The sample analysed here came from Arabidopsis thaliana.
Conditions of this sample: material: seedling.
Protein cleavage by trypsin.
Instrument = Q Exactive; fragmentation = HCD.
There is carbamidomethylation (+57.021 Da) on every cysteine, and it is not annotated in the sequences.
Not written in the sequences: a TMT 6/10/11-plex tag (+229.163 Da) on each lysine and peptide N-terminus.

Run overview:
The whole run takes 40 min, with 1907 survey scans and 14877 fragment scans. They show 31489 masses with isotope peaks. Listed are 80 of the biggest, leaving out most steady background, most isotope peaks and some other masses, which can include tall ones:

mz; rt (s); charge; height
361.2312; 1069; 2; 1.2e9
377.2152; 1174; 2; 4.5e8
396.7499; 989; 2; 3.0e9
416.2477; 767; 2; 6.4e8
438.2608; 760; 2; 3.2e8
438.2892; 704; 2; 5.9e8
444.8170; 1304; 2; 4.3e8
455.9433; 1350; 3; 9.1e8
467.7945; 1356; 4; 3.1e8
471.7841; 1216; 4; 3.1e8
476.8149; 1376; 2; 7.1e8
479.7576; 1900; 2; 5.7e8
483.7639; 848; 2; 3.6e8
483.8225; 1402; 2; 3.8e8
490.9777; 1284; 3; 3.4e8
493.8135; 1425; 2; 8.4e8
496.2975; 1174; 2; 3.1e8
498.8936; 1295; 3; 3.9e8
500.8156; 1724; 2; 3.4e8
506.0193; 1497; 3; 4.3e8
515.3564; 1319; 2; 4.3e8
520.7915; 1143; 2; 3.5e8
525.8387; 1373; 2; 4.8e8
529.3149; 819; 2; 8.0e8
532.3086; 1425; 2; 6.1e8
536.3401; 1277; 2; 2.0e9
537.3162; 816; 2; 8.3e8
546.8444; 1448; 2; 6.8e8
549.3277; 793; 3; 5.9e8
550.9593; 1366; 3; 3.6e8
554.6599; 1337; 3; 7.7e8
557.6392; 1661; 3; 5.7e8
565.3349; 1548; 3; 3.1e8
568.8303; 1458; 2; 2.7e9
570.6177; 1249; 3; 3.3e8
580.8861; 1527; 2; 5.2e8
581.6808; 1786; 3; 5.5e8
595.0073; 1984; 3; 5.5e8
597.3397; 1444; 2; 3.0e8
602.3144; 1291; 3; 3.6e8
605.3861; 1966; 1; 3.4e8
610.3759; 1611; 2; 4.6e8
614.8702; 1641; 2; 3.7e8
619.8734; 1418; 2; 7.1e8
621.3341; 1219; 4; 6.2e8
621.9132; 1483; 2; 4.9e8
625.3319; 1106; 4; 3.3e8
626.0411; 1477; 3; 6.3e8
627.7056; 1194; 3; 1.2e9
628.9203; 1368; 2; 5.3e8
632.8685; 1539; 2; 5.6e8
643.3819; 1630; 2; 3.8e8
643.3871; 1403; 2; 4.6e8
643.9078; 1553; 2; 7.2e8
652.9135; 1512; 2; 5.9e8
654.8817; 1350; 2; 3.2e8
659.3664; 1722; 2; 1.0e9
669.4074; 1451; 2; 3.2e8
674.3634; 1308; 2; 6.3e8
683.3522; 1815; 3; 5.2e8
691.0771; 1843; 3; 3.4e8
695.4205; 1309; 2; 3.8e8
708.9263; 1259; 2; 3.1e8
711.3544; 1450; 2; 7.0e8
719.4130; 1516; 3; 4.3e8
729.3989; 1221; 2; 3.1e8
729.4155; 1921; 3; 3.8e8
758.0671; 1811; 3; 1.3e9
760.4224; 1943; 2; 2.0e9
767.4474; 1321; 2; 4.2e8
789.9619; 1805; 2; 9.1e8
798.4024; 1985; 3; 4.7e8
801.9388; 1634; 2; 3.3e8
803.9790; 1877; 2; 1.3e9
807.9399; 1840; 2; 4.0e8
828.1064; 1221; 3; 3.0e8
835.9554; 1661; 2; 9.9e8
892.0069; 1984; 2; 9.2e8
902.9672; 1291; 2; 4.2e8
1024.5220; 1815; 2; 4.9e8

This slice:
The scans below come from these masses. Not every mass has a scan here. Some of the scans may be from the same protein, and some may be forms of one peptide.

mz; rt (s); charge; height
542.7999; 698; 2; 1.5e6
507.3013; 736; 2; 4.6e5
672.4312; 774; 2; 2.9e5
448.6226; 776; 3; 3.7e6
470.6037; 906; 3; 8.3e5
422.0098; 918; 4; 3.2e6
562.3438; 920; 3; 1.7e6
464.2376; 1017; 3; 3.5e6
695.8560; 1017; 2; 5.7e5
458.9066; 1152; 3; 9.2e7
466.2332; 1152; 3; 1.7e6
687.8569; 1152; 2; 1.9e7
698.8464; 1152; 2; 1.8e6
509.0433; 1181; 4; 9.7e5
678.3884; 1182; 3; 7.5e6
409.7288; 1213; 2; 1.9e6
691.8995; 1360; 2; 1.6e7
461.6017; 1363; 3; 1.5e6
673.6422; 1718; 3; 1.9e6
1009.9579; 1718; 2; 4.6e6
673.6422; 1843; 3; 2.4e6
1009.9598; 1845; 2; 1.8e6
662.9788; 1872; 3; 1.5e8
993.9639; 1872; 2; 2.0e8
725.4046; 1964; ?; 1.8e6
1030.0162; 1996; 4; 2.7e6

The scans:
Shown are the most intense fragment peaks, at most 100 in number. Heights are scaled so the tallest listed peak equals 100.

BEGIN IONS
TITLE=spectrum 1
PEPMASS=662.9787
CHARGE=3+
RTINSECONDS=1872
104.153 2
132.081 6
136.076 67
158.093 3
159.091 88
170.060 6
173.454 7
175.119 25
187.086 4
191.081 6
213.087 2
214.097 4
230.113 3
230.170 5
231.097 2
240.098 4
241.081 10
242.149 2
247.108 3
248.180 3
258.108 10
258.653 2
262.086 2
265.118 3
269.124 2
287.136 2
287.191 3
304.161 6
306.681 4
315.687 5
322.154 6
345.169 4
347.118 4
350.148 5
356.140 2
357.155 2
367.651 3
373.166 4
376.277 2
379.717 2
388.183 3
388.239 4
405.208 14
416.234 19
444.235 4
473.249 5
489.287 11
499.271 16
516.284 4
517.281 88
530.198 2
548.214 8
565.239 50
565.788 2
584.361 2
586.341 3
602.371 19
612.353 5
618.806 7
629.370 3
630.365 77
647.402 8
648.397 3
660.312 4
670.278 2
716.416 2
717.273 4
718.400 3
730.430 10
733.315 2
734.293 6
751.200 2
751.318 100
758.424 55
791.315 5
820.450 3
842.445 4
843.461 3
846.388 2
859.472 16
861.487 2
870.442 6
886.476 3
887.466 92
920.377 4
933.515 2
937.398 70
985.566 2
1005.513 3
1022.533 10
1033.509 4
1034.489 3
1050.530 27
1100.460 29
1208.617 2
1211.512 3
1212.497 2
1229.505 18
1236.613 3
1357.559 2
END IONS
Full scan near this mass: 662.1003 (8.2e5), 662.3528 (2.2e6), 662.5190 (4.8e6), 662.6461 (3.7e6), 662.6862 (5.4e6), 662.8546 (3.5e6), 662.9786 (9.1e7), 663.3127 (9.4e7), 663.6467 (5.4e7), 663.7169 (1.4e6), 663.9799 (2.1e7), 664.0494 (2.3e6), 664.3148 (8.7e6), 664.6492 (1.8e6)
Match: GETLQEYWWCTER
Confidence: 0.99
Could also be: none close
Assigned peaks: [(175.119, "y1"), (304.161, "y2"), (405.208, "y3"), (565.239, "y4"), (751.318, "y5"), (937.398, "y6"), (1100.460, "y7"), (1229.505, "y8"), (1357.559, "y9"), (287.191, "b1"), (416.234, "b2"), (517.281, "b3"), (630.365, "b4"), (758.424, "b5"), (887.466, "b6"), (1050.530, "b7"), (1236.613, "b8"), (158.093, "y1-NH3"), (287.136, "y2-NH3"), (388.183, "y3-NH3"), (548.214, "y4-NH3"), (733.315, "y5-H2O"), (734.293, "y5-NH3"), (367.651, "y5-NH3++"), (920.377, "y6-NH3"), (670.278, "y9-H2O++"), (499.271, "b3-H2O"), (612.353, "b4-H2O"), (870.442, "b6-NH3"), (1033.509, "b7-NH3"), (388.239, "a2"), (489.287, "a3"), (602.371, "a4"), (730.430, "a5"), (859.472, "a6"), (1022.533, "a7"), (1208.617, "a8"), (213.087, "int(ET-H2O)"), (230.113, "int(QE-CO)"), (231.097, "int(ET)"), (240.098, "int(QE-H2O)"), (242.149, "int(LQ)"), (258.108, "int(QE)"), (262.086, "int(CT)"), (322.154, "int(YW-CO)"), (345.169, "int(WW-CO)"), (347.118, "int(WC)"), (350.148, "int(YW)"), (373.166, "int(WW)"), (136.076, "immonium Y"), (159.091, "immonium W"), (230.170, "tag ion")]

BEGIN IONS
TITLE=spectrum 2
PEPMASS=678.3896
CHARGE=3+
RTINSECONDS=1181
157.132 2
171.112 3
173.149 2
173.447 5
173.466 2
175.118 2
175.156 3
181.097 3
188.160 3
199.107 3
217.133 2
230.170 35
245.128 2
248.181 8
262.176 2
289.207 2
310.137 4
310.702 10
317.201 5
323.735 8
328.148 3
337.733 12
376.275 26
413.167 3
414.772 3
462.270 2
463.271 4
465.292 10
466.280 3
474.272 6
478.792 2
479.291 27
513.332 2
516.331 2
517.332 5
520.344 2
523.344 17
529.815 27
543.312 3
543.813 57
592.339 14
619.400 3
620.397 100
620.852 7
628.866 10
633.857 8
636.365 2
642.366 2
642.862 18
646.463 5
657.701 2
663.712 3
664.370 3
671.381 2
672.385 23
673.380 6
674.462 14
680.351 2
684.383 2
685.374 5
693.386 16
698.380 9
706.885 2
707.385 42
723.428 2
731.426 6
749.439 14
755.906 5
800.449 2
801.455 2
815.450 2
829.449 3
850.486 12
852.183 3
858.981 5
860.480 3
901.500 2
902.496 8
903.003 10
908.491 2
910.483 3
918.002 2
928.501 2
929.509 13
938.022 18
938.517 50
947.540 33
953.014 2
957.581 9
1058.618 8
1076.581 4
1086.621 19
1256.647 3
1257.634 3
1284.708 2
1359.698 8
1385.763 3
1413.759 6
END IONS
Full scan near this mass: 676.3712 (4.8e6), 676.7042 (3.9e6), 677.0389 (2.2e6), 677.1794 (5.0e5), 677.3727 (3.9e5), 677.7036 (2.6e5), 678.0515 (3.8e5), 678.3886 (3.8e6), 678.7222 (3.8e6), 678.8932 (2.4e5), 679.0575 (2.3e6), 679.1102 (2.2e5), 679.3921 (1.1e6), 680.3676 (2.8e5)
Match: SKPGEEPTEPFK
Confidence: 0.99
Could also be: none close
Assigned peaks: [(376.275, "y1"), (523.344, "y2"), (262.176, "y2++"), (620.397, "y3"), (310.702, "y3++"), (749.439, "y4"), (850.486, "y5"), (947.540, "y6"), (474.272, "y6++"), (1076.581, "y7"), (1359.698, "y10"), (680.351, "y10++"), (858.981, "y11++"), (317.201, "b1"), (674.462, "b2"), (337.733, "b2++"), (414.772, "b4++"), (957.581, "b5"), (479.291, "b5++"), (1086.621, "b6"), (543.813, "b6++"), (592.339, "b7++"), (1284.708, "b8"), (642.862, "b8++"), (1413.759, "b9"), (707.385, "b9++"), (755.906, "b10++"), (829.449, "b11++"), (731.426, "y4-H2O"), (633.857, "b8-H2O++"), (698.380, "b9-H2O++"), (289.207, "a1"), (646.463, "a2"), (1058.618, "a6"), (1385.763, "a9"), (672.385, "precursor-H2O+++"), (171.112, "int(PT-CO)"), (181.097, "int(PT-H2O)"), (199.107, "int(PT)"), (217.133, "int(PF-CO)"), (245.128, "int(PF)"), (310.137, "int(EPT-H2O)"), (328.148, "int(EPT)"), (413.167, "int(PGEE)"), (230.170, "tag ion")]

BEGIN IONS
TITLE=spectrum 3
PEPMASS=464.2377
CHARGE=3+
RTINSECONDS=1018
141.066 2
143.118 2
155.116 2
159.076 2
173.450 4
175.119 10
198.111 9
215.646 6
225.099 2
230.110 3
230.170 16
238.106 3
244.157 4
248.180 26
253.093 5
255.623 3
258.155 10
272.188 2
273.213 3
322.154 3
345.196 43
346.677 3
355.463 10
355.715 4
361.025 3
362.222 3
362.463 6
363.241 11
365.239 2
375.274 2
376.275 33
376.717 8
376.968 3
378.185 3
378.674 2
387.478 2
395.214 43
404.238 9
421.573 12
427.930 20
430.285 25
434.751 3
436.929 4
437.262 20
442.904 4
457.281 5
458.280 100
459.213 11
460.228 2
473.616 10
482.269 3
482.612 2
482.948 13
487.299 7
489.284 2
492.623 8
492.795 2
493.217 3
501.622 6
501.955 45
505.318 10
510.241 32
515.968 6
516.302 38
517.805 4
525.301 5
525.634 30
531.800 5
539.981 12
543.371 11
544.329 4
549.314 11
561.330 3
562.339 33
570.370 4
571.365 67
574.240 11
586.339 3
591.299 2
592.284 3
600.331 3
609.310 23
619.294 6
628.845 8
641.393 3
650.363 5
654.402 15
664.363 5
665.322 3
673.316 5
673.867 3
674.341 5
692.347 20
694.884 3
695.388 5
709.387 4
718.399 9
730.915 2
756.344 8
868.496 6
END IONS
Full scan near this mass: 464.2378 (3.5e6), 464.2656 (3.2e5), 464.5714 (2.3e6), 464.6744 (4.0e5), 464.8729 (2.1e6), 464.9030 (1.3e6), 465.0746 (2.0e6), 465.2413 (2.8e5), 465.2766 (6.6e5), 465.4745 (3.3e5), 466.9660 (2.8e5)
Match: DIIM(ox)VDHM(ox)R
Confidence: 0.99
Could also be: none close
Assigned peaks: [(175.119, "y1"), (322.154, "y2"), (459.213, "y3"), (230.110, "y3++"), (574.240, "y4"), (345.196, "b1"), (458.280, "b2"), (571.365, "b3"), (718.399, "b4"), (258.155, "y2-CH4SO"), (395.214, "y3-CH4SO"), (198.111, "y3-CH4SO++"), (510.241, "y4-CH4SO"), (609.310, "y5-CH4SO"), (756.344, "y6-CH4SO"), (654.402, "b4-CH4SO"), (868.496, "b6-CH4SO"), (430.285, "a2"), (543.371, "a3"), (442.904, "precursor-CH4SO+++"), (230.170, "tag ion")]

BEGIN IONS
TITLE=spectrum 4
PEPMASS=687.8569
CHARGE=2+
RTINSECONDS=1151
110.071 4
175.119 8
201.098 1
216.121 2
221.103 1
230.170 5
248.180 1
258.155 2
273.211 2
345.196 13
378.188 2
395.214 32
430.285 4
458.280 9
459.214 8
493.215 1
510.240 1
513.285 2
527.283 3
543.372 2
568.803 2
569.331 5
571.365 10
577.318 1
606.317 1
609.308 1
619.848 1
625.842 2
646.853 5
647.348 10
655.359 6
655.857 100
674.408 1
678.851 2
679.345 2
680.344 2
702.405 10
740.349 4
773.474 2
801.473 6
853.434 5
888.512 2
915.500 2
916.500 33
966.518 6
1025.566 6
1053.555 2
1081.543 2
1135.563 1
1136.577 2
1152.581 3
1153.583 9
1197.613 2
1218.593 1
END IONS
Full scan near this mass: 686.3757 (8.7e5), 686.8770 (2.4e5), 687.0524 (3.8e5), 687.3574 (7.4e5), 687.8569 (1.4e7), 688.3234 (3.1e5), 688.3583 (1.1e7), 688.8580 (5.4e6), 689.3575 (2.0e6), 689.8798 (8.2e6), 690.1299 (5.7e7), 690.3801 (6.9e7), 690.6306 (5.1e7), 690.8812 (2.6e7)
Compared with scan 3, the neutral mass is about 15.99 Da lighter. Recurring here: that scan's b1, b2, b3, y1 and y3. Moved by the same mass: that scan's b4 to 702.405.
Match: DIIMVDHM(ox)R
Confidence: 0.99
Could also be: none close
Assigned peaks: [(175.119, "y1"), (459.214, "y3"), (345.196, "b1"), (458.280, "b2"), (571.365, "b3"), (702.405, "b4"), (801.473, "b5"), (916.500, "b6"), (1053.555, "b7"), (527.283, "b7++"), (258.155, "y2-CH4SO"), (395.214, "y3-CH4SO"), (510.240, "y4-CH4SO"), (609.308, "y5-CH4SO"), (740.349, "y6-CH4SO"), (853.434, "y7-CH4SO"), (966.518, "y8-CH4SO"), (430.285, "a2"), (543.372, "a3"), (674.408, "a4"), (773.474, "a5"), (1025.566, "a7"), (655.857, "precursor-CH4SO++"), (678.851, "precursor-H2O++"), (679.345, "precursor-NH3++"), (110.071, "immonium H"), (230.170, "tag ion")]

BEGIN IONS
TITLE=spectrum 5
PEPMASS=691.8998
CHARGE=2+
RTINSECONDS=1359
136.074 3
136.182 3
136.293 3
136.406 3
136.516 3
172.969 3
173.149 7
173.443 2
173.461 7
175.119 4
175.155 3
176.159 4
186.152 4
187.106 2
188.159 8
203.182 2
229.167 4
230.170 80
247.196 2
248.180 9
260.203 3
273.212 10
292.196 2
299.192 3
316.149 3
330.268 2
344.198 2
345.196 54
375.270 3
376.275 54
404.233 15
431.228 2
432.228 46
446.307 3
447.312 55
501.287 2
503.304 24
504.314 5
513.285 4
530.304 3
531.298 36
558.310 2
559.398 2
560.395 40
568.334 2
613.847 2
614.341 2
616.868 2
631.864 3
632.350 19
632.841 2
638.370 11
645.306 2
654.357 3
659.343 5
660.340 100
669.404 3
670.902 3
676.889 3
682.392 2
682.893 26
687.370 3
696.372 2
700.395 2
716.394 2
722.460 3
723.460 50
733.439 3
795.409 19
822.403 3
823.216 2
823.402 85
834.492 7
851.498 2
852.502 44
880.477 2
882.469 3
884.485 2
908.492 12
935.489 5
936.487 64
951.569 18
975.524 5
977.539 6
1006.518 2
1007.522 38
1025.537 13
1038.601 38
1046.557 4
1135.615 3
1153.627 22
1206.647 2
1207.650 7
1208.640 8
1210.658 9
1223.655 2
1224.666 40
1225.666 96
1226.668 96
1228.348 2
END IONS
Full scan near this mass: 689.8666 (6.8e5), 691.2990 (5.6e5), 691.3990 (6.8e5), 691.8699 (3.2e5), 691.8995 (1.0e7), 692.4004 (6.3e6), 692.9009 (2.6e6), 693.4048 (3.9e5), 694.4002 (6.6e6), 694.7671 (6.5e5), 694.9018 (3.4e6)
Match: DSVEYLAK
Confidence: 0.99
Could also be: none close
Assigned peaks: [(376.275, "y1"), (447.312, "y2"), (560.395, "y3"), (723.460, "y4"), (852.502, "y5"), (951.569, "y6"), (1038.601, "y7"), (345.196, "b1"), (432.228, "b2"), (531.298, "b3"), (660.340, "b4"), (823.402, "b5"), (936.487, "b6"), (1007.522, "b7"), (834.492, "y5-H2O"), (513.285, "b3-H2O"), (404.233, "a2"), (503.304, "a3"), (795.409, "a5"), (908.492, "a6"), (682.893, "precursor-H2O++"), (187.106, "int(SV)"), (316.149, "int(SVE)"), (136.074, "immonium Y"), (230.170, "tag ion")]

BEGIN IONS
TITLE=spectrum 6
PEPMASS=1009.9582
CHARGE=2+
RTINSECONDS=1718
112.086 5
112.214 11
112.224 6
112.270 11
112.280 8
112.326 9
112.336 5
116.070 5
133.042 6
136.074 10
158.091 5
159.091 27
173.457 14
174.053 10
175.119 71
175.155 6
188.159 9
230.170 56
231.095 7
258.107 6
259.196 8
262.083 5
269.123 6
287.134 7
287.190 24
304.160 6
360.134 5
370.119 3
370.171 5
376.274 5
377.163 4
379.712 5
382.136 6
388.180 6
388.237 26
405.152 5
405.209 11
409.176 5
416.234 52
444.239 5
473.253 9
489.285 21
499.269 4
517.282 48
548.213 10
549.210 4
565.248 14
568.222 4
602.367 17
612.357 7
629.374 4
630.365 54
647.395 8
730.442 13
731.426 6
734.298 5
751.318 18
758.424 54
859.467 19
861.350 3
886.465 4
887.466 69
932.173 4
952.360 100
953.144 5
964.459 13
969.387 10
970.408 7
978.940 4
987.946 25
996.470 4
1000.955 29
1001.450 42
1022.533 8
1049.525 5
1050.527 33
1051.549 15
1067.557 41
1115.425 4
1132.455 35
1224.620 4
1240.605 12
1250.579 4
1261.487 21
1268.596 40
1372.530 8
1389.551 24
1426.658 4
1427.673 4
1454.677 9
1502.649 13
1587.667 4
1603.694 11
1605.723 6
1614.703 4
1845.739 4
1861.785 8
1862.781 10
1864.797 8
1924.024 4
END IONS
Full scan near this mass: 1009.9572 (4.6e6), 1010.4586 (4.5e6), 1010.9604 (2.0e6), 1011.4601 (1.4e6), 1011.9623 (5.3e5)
Relative to scan 1, the neutral mass is about 31.99 Da heavier. Recurring here: that scan's b4, b5, b6, b7, y1, y2, y3 and y5. Shifted by that mass: scan 1's b8 to 1268.596, y6 to 969.387, y7 to 1132.455, y8 to 1261.487, y9 to 1389.551.
Match: GETLQEYW(diox)WCTER
Confidence: 0.90
Could also be: none close
Assigned peaks: [(175.119, "y1"), (304.160, "y2"), (405.209, "y3"), (751.318, "y5"), (969.387, "y6"), (1132.455, "y7"), (1261.487, "y8"), (1389.551, "y9"), (1603.694, "y11"), (287.190, "b1"), (416.234, "b2"), (517.282, "b3"), (630.365, "b4"), (758.424, "b5"), (887.466, "b6"), (1050.527, "b7"), (1268.596, "b8"), (1454.677, "b9"), (1614.703, "b10"), (158.091, "y1-NH3"), (287.134, "y2-NH3"), (388.180, "y3-NH3"), (548.213, "y4-NH3"), (734.298, "y5-NH3"), (952.360, "y6-NH3"), (1115.425, "y7-NH3"), (1372.530, "y9-NH3"), (499.269, "b3-H2O"), (612.357, "b4-H2O"), (1250.579, "b8-H2O"), (259.196, "a1"), (388.237, "a2"), (489.285, "a3"), (602.367, "a4"), (859.467, "a6"), (1022.533, "a7"), (1240.605, "a8"), (1000.955, "precursor-H2O++"), (1001.450, "precursor-NH3++"), (231.095, "int(ET)"), (258.107, "int(QE)"), (262.083, "int(CT)"), (377.163, "int(W(diox)W-CO)"), (382.136, "int(YW(diox))"), (405.152, "int(W(diox)W)"), (568.222, "int(YW(diox)W)"), (112.086, "immonium R-NH3"), (133.042, "immonium C(cam)"), (136.074, "immonium Y"), (159.091, "immonium W"), (230.170, "tag ion")]

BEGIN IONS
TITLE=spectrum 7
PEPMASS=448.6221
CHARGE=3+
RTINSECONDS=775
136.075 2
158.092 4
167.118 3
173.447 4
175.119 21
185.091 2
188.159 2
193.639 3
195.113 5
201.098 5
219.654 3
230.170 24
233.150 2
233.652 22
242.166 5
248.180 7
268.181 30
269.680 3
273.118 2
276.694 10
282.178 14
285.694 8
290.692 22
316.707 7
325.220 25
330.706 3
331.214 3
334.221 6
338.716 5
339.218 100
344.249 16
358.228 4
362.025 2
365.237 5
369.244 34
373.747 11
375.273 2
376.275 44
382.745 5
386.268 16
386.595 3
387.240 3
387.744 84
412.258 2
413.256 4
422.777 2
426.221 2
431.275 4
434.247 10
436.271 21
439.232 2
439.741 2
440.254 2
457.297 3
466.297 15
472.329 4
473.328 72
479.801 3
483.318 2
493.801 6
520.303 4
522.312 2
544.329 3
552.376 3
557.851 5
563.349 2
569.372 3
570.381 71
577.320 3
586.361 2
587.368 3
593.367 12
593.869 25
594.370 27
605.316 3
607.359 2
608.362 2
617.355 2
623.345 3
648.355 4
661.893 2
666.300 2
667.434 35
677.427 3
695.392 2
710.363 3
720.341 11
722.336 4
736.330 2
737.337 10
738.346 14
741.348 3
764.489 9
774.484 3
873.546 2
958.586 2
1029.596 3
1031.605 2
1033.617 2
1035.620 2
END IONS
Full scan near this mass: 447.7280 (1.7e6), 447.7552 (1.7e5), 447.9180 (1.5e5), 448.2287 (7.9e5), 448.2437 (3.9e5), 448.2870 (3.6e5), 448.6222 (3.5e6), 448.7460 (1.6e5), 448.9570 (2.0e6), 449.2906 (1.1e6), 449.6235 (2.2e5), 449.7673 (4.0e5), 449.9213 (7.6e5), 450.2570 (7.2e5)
Match: RPPPPPPK
Confidence: 0.99
Could also be: none close
Assigned peaks: [(376.275, "y1"), (473.328, "y2"), (570.381, "y3"), (285.694, "y3++"), (667.434, "y4"), (334.221, "y4++"), (764.489, "y5"), (382.745, "y5++"), (431.275, "y6++"), (958.586, "y7"), (479.801, "y7++"), (386.268, "b1"), (193.639, "b1++"), (483.318, "b2"), (242.166, "b2++"), (290.692, "b3++"), (677.427, "b4"), (339.218, "b4++"), (774.484, "b5"), (387.744, "b5++"), (436.271, "b6++"), (466.297, "b2-NH3"), (233.652, "b2-NH3++"), (563.349, "b3-NH3"), (282.178, "b3-NH3++"), (330.706, "b4-NH3++"), (552.376, "a3"), (167.118, "int(PP-CO)"), (195.113, "int(PP)"), (230.170, "tag ion")]

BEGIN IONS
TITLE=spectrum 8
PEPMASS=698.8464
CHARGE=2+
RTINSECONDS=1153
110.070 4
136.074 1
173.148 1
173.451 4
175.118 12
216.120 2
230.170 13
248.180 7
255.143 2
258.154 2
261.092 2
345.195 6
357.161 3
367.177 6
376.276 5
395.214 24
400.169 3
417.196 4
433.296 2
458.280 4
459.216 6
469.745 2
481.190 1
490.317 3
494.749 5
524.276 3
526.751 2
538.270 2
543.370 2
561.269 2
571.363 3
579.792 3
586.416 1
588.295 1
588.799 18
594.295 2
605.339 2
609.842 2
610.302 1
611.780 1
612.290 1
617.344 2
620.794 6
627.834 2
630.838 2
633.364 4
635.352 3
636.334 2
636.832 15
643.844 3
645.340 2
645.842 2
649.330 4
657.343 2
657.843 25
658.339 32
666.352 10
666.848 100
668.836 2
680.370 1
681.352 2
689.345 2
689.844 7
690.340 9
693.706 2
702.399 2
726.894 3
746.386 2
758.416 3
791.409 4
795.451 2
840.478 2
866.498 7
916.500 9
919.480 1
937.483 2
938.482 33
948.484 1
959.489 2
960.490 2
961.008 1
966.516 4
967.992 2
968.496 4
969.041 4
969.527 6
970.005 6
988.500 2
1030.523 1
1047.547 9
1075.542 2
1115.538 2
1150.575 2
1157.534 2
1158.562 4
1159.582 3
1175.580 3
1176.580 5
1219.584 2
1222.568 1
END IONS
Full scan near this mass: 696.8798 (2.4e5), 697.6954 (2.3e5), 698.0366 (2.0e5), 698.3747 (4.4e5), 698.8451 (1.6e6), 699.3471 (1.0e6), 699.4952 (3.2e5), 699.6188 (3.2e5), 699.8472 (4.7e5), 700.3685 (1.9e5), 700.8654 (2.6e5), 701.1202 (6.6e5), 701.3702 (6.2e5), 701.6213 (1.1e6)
Against scan 3, the neutral mass is about 5.99 Da heavier. The peaks in common include that scan's b1, b2, b3, y1 and y3.
Match: DIIMVDHM(ox)R and a sodium ion in place of a proton (+21.982 Da), position not fixed by the fragments
Confidence: 0.90
Could also be: none close
Assigned peaks: [(175.118, "y1"), (459.216, "y3"), (526.751, "y8++"), (345.195, "b1"), (458.280, "b2"), (571.363, "b3"), (702.399, "b4"), (938.482, "b6"), (1075.542, "b7"), (538.270, "b7++"), (1222.568, "b8"), (611.780, "b8++"), (258.154, "y2-CH4SO"), (395.214, "y3-CH4SO"), (988.500, "y8-CH4SO"), (494.749, "y8-CH4SO++"), (543.370, "a3"), (1047.547, "a7"), (666.848, "precursor-CH4SO++"), (689.844, "precursor-H2O++"), (690.340, "precursor-NH3++"), (110.070, "immonium H"), (230.170, "tag ion")]

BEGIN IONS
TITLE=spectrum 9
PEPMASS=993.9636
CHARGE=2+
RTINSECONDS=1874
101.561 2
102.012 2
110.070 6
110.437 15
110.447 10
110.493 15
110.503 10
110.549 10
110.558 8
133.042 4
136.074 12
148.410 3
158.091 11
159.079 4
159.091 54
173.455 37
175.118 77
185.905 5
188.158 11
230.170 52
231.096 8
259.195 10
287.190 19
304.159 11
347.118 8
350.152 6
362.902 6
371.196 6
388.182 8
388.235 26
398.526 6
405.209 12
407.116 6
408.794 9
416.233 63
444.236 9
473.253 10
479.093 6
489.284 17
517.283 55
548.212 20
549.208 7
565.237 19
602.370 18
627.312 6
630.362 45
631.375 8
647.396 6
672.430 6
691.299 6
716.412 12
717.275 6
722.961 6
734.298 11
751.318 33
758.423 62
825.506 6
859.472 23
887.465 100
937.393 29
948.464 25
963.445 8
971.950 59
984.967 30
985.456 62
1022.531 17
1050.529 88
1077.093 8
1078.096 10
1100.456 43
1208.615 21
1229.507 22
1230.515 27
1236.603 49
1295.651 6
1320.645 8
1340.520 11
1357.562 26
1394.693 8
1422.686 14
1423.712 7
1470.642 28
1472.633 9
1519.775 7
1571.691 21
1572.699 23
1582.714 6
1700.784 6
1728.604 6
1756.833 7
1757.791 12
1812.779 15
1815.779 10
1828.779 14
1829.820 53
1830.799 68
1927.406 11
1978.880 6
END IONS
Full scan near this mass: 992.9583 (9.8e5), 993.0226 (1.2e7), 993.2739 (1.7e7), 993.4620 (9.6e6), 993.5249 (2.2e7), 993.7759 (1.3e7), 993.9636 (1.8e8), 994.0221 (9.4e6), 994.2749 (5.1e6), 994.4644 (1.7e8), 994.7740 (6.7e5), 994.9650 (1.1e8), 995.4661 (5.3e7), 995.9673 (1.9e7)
The same neutral mass as scan 1, at another charge and at about the same time. The peaks in common include that scan's y2, y3, y4, y5, y6, y7, y8 and y9.
Match: GETLQEYWWCTER
Confidence: 0.99
Could also be: none close
Assigned peaks: [(175.118, "y1"), (304.159, "y2"), (405.209, "y3"), (565.237, "y4"), (751.318, "y5"), (937.393, "y6"), (1100.456, "y7"), (1229.507, "y8"), (1357.562, "y9"), (1470.642, "y10"), (1571.691, "y11"), (287.190, "b1"), (416.233, "b2"), (517.283, "b3"), (630.362, "b4"), (758.423, "b5"), (887.465, "b6"), (1050.529, "b7"), (1236.603, "b8"), (1422.686, "b9"), (1582.714, "b10"), (158.091, "y1-NH3"), (388.182, "y3-NH3"), (548.212, "y4-NH3"), (734.298, "y5-NH3"), (1340.520, "y9-NH3"), (259.195, "a1"), (388.235, "a2"), (489.284, "a3"), (602.370, "a4"), (859.472, "a6"), (1022.531, "a7"), (1208.615, "a8"), (1394.693, "a9"), (984.967, "precursor-H2O++"), (985.456, "precursor-NH3++"), (231.096, "int(ET)"), (347.118, "int(WC)"), (133.042, "immonium C(cam)"), (136.074, "immonium Y"), (159.091, "immonium W"), (230.170, "tag ion"), (1230.515, "y8 M+1"), (1572.699, "y11 M+1")]

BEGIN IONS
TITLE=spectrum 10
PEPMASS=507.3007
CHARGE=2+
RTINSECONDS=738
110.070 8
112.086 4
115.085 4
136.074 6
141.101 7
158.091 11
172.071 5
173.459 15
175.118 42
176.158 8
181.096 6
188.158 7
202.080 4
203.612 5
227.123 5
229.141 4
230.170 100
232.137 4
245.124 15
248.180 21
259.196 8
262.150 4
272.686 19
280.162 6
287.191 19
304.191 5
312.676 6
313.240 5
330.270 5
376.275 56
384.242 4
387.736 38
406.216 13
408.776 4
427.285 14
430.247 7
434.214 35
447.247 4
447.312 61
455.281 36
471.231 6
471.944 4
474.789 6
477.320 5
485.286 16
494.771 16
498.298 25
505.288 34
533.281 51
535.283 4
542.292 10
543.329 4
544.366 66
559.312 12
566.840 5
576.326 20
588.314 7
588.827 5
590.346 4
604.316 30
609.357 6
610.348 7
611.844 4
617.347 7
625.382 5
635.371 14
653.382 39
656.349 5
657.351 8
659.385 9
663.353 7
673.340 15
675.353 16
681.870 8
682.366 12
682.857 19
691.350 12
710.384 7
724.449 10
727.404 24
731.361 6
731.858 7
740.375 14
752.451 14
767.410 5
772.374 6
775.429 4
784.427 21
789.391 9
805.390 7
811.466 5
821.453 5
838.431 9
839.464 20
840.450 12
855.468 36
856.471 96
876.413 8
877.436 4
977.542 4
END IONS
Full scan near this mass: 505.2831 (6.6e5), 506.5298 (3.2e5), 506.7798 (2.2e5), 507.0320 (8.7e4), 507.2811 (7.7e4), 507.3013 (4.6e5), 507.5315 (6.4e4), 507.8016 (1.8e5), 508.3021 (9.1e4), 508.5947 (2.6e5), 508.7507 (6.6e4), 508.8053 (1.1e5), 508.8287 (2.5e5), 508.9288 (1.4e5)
Match: GPAPTVSR
Confidence: 0.98
Could also be: none close
Assigned peaks: [(175.118, "y1"), (262.150, "y2"), (559.312, "y5"), (280.162, "y5++"), (727.404, "y7"), (287.191, "b1"), (384.242, "b2"), (455.281, "b3"), (653.382, "b5"), (752.451, "b6"), (158.091, "y1-NH3"), (245.124, "y2-NH3"), (542.292, "y5-NH3"), (710.384, "y7-NH3"), (635.371, "b5-H2O"), (259.196, "a1"), (427.285, "a3"), (625.382, "a5"), (724.449, "a6"), (498.298, "precursor-H2O++"), (112.086, "immonium R-NH3"), (230.170, "tag ion")]

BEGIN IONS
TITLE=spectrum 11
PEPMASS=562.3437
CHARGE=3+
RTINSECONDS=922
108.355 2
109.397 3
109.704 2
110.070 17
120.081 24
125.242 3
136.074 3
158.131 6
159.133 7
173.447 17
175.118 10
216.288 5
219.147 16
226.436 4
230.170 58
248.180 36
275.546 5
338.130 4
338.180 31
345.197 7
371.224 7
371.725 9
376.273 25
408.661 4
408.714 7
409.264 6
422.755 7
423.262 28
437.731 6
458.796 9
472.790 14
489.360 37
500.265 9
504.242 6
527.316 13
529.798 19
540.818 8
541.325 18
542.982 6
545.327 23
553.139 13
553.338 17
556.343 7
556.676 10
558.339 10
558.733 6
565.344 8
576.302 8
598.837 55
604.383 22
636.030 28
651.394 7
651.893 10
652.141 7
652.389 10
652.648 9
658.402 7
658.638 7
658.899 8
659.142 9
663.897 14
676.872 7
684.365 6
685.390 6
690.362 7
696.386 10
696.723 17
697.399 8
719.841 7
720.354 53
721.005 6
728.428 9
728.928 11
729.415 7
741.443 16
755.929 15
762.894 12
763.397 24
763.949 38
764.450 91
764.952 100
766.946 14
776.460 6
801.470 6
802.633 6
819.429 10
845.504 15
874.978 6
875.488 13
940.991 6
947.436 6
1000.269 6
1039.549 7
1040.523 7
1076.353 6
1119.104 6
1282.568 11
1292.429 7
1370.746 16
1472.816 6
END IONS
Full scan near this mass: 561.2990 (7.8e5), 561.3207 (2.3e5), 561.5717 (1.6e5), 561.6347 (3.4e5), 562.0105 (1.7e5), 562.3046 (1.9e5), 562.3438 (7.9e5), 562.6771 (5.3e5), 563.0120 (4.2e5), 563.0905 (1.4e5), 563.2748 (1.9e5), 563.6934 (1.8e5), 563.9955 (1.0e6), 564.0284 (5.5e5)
Match: EKEVHDLK
Confidence: 0.95
Could also be: none close
Assigned peaks: [(376.273, "y1"), (489.360, "y2"), (604.383, "y3"), (741.443, "y4"), (371.224, "y4++"), (663.897, "y7++"), (845.504, "b3"), (423.262, "b3++"), (472.790, "b4++"), (541.325, "b5++"), (598.837, "b6++"), (556.343, "precursor-H2O+++"), (556.676, "precursor-NH3+++"), (110.070, "immonium H"), (230.170, "tag ion")]

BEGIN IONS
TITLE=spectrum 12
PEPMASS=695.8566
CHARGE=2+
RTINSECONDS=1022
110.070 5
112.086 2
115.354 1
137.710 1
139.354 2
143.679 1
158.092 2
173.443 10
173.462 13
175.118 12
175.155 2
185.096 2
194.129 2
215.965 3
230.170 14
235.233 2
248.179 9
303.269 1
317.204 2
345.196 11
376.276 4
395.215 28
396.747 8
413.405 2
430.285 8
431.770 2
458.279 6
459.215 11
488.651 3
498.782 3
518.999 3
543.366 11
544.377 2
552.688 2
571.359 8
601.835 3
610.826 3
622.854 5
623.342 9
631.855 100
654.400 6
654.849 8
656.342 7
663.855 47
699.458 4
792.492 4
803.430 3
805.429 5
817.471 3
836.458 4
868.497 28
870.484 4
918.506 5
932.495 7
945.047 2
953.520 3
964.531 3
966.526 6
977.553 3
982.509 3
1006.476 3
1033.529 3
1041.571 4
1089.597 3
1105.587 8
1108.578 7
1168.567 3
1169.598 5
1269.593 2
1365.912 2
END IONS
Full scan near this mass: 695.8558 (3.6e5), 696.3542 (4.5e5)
The same neutral mass as scan 3, at another charge and at about the same time. Recurring here: scan 3's b1, b2, b3, y1 and y3.
Match: DIIM(ox)VDHM(ox)R
Confidence: 0.95
Could also be: none close
Assigned peaks: [(175.118, "y1"), (459.215, "y3"), (345.196, "b1"), (458.279, "b2"), (571.359, "b3"), (817.471, "b5"), (932.495, "b6"), (158.092, "y1-NH3"), (395.215, "y3-CH4SO"), (982.509, "y8-CH4SO"), (654.400, "b4-CH4SO"), (868.497, "b6-CH4SO"), (317.204, "a1"), (430.285, "a2"), (543.366, "a3"), (663.855, "precursor-CH4SO++"), (110.070, "immonium H"), (112.086, "immonium R-NH3"), (230.170, "tag ion")]

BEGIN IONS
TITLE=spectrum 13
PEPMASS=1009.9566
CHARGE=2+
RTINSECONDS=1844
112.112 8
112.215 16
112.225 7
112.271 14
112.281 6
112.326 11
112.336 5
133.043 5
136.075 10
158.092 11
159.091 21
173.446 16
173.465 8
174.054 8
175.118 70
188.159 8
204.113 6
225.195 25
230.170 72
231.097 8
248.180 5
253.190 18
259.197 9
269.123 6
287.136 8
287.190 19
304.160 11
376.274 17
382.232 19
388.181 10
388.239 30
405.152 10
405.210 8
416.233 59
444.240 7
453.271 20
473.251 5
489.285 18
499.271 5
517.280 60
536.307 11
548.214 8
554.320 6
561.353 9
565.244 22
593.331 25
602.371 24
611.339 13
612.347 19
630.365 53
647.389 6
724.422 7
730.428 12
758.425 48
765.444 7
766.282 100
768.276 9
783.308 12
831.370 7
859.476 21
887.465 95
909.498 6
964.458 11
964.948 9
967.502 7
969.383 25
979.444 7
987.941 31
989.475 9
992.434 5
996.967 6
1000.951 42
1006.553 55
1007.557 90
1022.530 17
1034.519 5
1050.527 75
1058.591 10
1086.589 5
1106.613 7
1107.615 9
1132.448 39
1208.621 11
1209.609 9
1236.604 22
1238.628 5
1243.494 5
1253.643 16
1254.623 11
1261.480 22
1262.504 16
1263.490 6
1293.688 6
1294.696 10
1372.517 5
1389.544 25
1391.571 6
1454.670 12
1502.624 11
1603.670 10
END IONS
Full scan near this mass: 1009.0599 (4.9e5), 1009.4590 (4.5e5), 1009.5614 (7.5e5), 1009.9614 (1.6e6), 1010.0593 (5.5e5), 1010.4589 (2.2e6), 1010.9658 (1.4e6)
Same precursor as scan 6, but 2 min later. A modification may sit on another residue here, which would move the fragments between the two sites. The peaks in common include scan 6's y1, y2, y3, y6, y7, y8, y9 and y11.
Match: GETLQEYWW(diox)CTER
Confidence: 0.90
Could also be: none close
Assigned peaks: [(175.118, "y1"), (304.160, "y2"), (405.210, "y3"), (565.244, "y4"), (783.308, "y5"), (969.383, "y6"), (1132.448, "y7"), (1261.480, "y8"), (1389.544, "y9"), (1502.624, "y10"), (1603.670, "y11"), (287.190, "b1"), (416.233, "b2"), (517.280, "b3"), (630.365, "b4"), (758.425, "b5"), (887.465, "b6"), (1050.527, "b7"), (1236.604, "b8"), (1454.670, "b9"), (158.092, "y1-NH3"), (287.136, "y2-NH3"), (388.181, "y3-NH3"), (548.214, "y4-NH3"), (766.282, "y5-NH3"), (1243.494, "y8-H2O"), (1372.517, "y9-NH3"), (499.271, "b3-H2O"), (612.347, "b4-H2O"), (259.197, "a1"), (388.239, "a2"), (489.285, "a3"), (602.371, "a4"), (730.428, "a5"), (1022.530, "a7"), (1000.951, "precursor-H2O++"), (231.097, "int(ET)"), (405.152, "int(WW(diox))"), (133.043, "immonium C(cam)"), (136.075, "immonium Y"), (159.091, "immonium W"), (230.170, "tag ion")]

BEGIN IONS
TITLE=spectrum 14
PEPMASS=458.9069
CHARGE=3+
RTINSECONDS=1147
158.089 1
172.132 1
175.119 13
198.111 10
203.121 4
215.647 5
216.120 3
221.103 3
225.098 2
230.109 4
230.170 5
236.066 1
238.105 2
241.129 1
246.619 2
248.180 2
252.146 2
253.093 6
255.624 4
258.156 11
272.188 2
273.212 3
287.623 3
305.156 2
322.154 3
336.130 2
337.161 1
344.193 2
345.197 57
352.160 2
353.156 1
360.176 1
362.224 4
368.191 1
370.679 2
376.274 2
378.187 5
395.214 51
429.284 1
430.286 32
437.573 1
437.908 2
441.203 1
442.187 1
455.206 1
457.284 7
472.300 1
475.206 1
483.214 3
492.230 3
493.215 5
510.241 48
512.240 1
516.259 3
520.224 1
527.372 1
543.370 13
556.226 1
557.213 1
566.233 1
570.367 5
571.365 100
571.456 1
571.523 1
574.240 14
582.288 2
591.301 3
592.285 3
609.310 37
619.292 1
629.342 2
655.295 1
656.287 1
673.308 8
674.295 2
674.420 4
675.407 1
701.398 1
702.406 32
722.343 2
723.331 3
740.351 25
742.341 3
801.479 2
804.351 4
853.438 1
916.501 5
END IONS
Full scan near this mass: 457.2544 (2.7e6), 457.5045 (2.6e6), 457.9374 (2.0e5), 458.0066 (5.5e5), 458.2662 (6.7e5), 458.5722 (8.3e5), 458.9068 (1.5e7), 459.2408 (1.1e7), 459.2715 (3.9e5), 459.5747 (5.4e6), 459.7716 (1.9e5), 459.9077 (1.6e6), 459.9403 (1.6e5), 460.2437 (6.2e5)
The same neutral mass as scan 4, in a different charge state and at about the same time. Shared peaks include scan 4's b1, b3, b4, b5, b6 and y1.
Match: DIIMVDHM(ox)R
Confidence: 0.99
Could also be: none close
Assigned peaks: [(175.119, "y1"), (322.154, "y2"), (230.109, "y3++"), (574.240, "y4"), (287.623, "y4++"), (673.308, "y5"), (337.161, "y5++"), (804.351, "y6"), (345.197, "b1"), (571.365, "b3"), (702.406, "b4"), (801.479, "b5"), (916.501, "b6"), (258.156, "y2-CH4SO"), (395.214, "y3-CH4SO"), (441.203, "y3-H2O"), (442.187, "y3-NH3"), (198.111, "y3-CH4SO++"), (510.241, "y4-CH4SO"), (556.226, "y4-H2O"), (557.213, "y4-NH3"), (255.624, "y4-CH4SO++"), (609.310, "y5-CH4SO"), (655.295, "y5-H2O"), (656.287, "y5-NH3"), (305.156, "y5-CH4SO++"), (740.351, "y6-CH4SO"), (853.438, "y7-CH4SO"), (430.286, "a2"), (543.370, "a3"), (437.573, "precursor-CH4SO+++"), (225.098, "int(DH-CO)"), (253.093, "int(DH)"), (352.160, "int(VDH)"), (457.284, "int(IIMV)"), (230.170, "tag ion"), (437.908, "precursor-CH4SO+++ M+1")]

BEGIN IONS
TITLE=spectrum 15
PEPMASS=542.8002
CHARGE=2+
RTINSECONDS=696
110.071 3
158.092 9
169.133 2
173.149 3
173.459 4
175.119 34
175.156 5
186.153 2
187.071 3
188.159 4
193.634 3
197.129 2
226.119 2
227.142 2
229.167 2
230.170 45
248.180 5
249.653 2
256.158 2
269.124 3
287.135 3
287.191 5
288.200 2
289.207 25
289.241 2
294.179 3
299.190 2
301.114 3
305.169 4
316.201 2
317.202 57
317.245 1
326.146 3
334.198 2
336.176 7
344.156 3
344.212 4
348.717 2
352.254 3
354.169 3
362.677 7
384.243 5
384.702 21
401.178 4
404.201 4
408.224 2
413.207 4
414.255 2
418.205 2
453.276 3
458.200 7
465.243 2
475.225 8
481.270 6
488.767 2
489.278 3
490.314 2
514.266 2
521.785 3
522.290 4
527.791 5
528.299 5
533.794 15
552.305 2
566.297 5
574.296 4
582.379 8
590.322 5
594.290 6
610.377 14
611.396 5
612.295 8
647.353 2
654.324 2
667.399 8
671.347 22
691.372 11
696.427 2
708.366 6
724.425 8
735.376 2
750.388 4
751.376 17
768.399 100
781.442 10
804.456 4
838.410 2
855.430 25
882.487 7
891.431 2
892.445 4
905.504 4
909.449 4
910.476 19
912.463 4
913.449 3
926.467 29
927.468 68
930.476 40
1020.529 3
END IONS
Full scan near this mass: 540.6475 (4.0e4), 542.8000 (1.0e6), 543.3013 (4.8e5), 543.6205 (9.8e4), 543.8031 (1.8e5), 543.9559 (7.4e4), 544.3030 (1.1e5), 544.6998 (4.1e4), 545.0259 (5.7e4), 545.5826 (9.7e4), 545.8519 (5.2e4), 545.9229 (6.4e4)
Match: SPPVGGGER
Confidence: 0.99
Could also be: none close
Assigned peaks: [(175.119, "y1"), (418.205, "y4"), (475.225, "y5"), (574.296, "y6"), (671.347, "y7"), (336.176, "y7++"), (768.399, "y8"), (384.702, "y8++"), (317.202, "b1"), (414.255, "b2"), (610.377, "b4"), (667.399, "b5"), (724.425, "b6"), (781.442, "b7"), (910.476, "b8"), (158.092, "y1-NH3"), (287.135, "y2-NH3"), (344.156, "y3-NH3"), (401.178, "y4-NH3"), (458.200, "y5-NH3"), (654.324, "y7-NH3"), (750.388, "y8-H2O"), (751.376, "y8-NH3"), (289.207, "a1"), (582.379, "a4"), (696.427, "a6"), (882.487, "a8"), (533.794, "precursor-H2O++"), (169.133, "int(PV-CO)"), (187.071, "int(GE)"), (197.129, "int(PV)"), (294.179, "int(PPV)"), (301.114, "int(GGGE)"), (408.224, "int(PPVGG)"), (465.243, "int(PPVGGG)"), (230.170, "tag ion")]

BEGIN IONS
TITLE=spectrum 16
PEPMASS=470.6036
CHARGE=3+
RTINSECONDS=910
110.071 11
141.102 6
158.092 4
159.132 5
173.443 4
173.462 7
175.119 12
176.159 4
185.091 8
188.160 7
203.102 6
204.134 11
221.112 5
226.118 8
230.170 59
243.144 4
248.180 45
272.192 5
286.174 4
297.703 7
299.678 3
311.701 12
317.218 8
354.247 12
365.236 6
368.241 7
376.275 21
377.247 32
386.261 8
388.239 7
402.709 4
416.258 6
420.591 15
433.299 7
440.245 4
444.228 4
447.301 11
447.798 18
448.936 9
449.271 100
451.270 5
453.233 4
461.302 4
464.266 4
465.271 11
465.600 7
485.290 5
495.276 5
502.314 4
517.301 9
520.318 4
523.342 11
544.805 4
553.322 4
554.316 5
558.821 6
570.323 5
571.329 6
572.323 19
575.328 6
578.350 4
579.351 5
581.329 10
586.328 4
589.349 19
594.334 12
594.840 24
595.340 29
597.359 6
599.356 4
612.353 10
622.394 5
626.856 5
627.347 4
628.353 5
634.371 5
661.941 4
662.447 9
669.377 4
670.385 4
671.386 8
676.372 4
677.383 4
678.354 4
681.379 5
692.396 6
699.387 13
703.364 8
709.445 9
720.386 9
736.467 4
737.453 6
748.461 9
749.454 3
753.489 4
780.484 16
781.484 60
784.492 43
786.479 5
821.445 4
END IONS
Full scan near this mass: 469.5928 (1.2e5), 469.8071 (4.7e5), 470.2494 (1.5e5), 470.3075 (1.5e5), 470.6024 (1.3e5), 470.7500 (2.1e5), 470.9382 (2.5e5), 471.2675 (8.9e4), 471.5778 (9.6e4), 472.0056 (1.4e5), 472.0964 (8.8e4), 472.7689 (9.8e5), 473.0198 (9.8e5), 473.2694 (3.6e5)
Match: M(ox)ERPQFK
Confidence: 0.40
Could also be: none close
Assigned peaks: [(376.275, "y1"), (523.342, "y2"), (748.461, "y4"), (517.301, "y6++"), (444.228, "b5++"), (634.371, "y3-NH3"), (449.271, "precursor-CH4SO+++"), (230.170, "tag ion")]

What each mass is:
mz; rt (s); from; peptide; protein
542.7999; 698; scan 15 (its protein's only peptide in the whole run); SPPVGGGER; CLO (or a close relative) (rests on one peptide)
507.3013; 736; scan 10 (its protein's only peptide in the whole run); GPAPTVSR; ALY4 (rests on one peptide)
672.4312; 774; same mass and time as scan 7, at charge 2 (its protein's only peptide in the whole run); RPPPPPPK; At3g51120 (rests on one peptide)
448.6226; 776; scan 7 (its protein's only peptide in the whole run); RPPPPPPK; At3g51120 (rests on one peptide)
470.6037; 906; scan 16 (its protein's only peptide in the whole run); M(ox)ERPQFK (only a guess); RING/FYVE/PHD zinc finger superfamily protein (Q9C6P8), if the peptide is right (rests on one peptide)
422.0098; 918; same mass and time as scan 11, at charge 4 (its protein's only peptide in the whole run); EKEVHDLK; PMD2 (rests on one peptide)
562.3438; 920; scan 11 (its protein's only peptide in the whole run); EKEVHDLK; PMD2 (rests on one peptide)
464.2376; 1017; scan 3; DIIM(ox)VDHM(ox)R; SAHH1 (or a close relative)
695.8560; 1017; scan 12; DIIM(ox)VDHM(ox)R; SAHH1 (or a close relative)
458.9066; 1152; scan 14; DIIMVDHM(ox)R; SAHH1 (or a close relative)
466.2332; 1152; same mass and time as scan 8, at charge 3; DIIMVDHM(ox)R + a sodium ion in place of a proton (+21.982 Da) (site open); SAHH1 (or a close relative)
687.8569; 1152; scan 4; DIIMVDHM(ox)R; SAHH1 (or a close relative)
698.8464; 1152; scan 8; DIIMVDHM(ox)R + a sodium ion in place of a proton (+21.982 Da) (site open); SAHH1 (or a close relative)
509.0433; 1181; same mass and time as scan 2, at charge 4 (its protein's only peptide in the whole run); SKPGEEPTEPFK; At1g05205 (Q8LG56) (rests on one peptide)
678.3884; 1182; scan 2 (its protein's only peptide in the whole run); SKPGEEPTEPFK; At1g05205 (Q8LG56) (rests on one peptide)
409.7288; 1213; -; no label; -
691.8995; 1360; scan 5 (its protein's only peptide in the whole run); DSVEYLAK; LEA14 (rests on one peptide)
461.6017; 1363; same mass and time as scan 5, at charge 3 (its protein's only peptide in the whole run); DSVEYLAK; LEA14 (rests on one peptide)
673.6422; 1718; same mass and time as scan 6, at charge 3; GETLQEYW(diox)WCTER; SAHH1 (or a close relative)
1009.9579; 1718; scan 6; GETLQEYW(diox)WCTER; SAHH1 (or a close relative)
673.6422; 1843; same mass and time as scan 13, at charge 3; GETLQEYWW(diox)CTER; SAHH1 (or a close relative)
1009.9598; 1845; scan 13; GETLQEYWW(diox)CTER; SAHH1 (or a close relative)
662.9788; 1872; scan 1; GETLQEYWWCTER; SAHH1 (or a close relative)
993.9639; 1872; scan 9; GETLQEYWWCTER; SAHH1 (or a close relative)
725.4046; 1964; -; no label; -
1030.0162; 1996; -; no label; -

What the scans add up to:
- Scans 1, 3, 4, 6, 8, 9, 12, 13 and 14: 2 peptides of Adenosylhomocysteinase 1 (SAHH1, O23255). These scans cover residues 111-123 and 329-337 of its 485 residues. Each could also come from a close relative.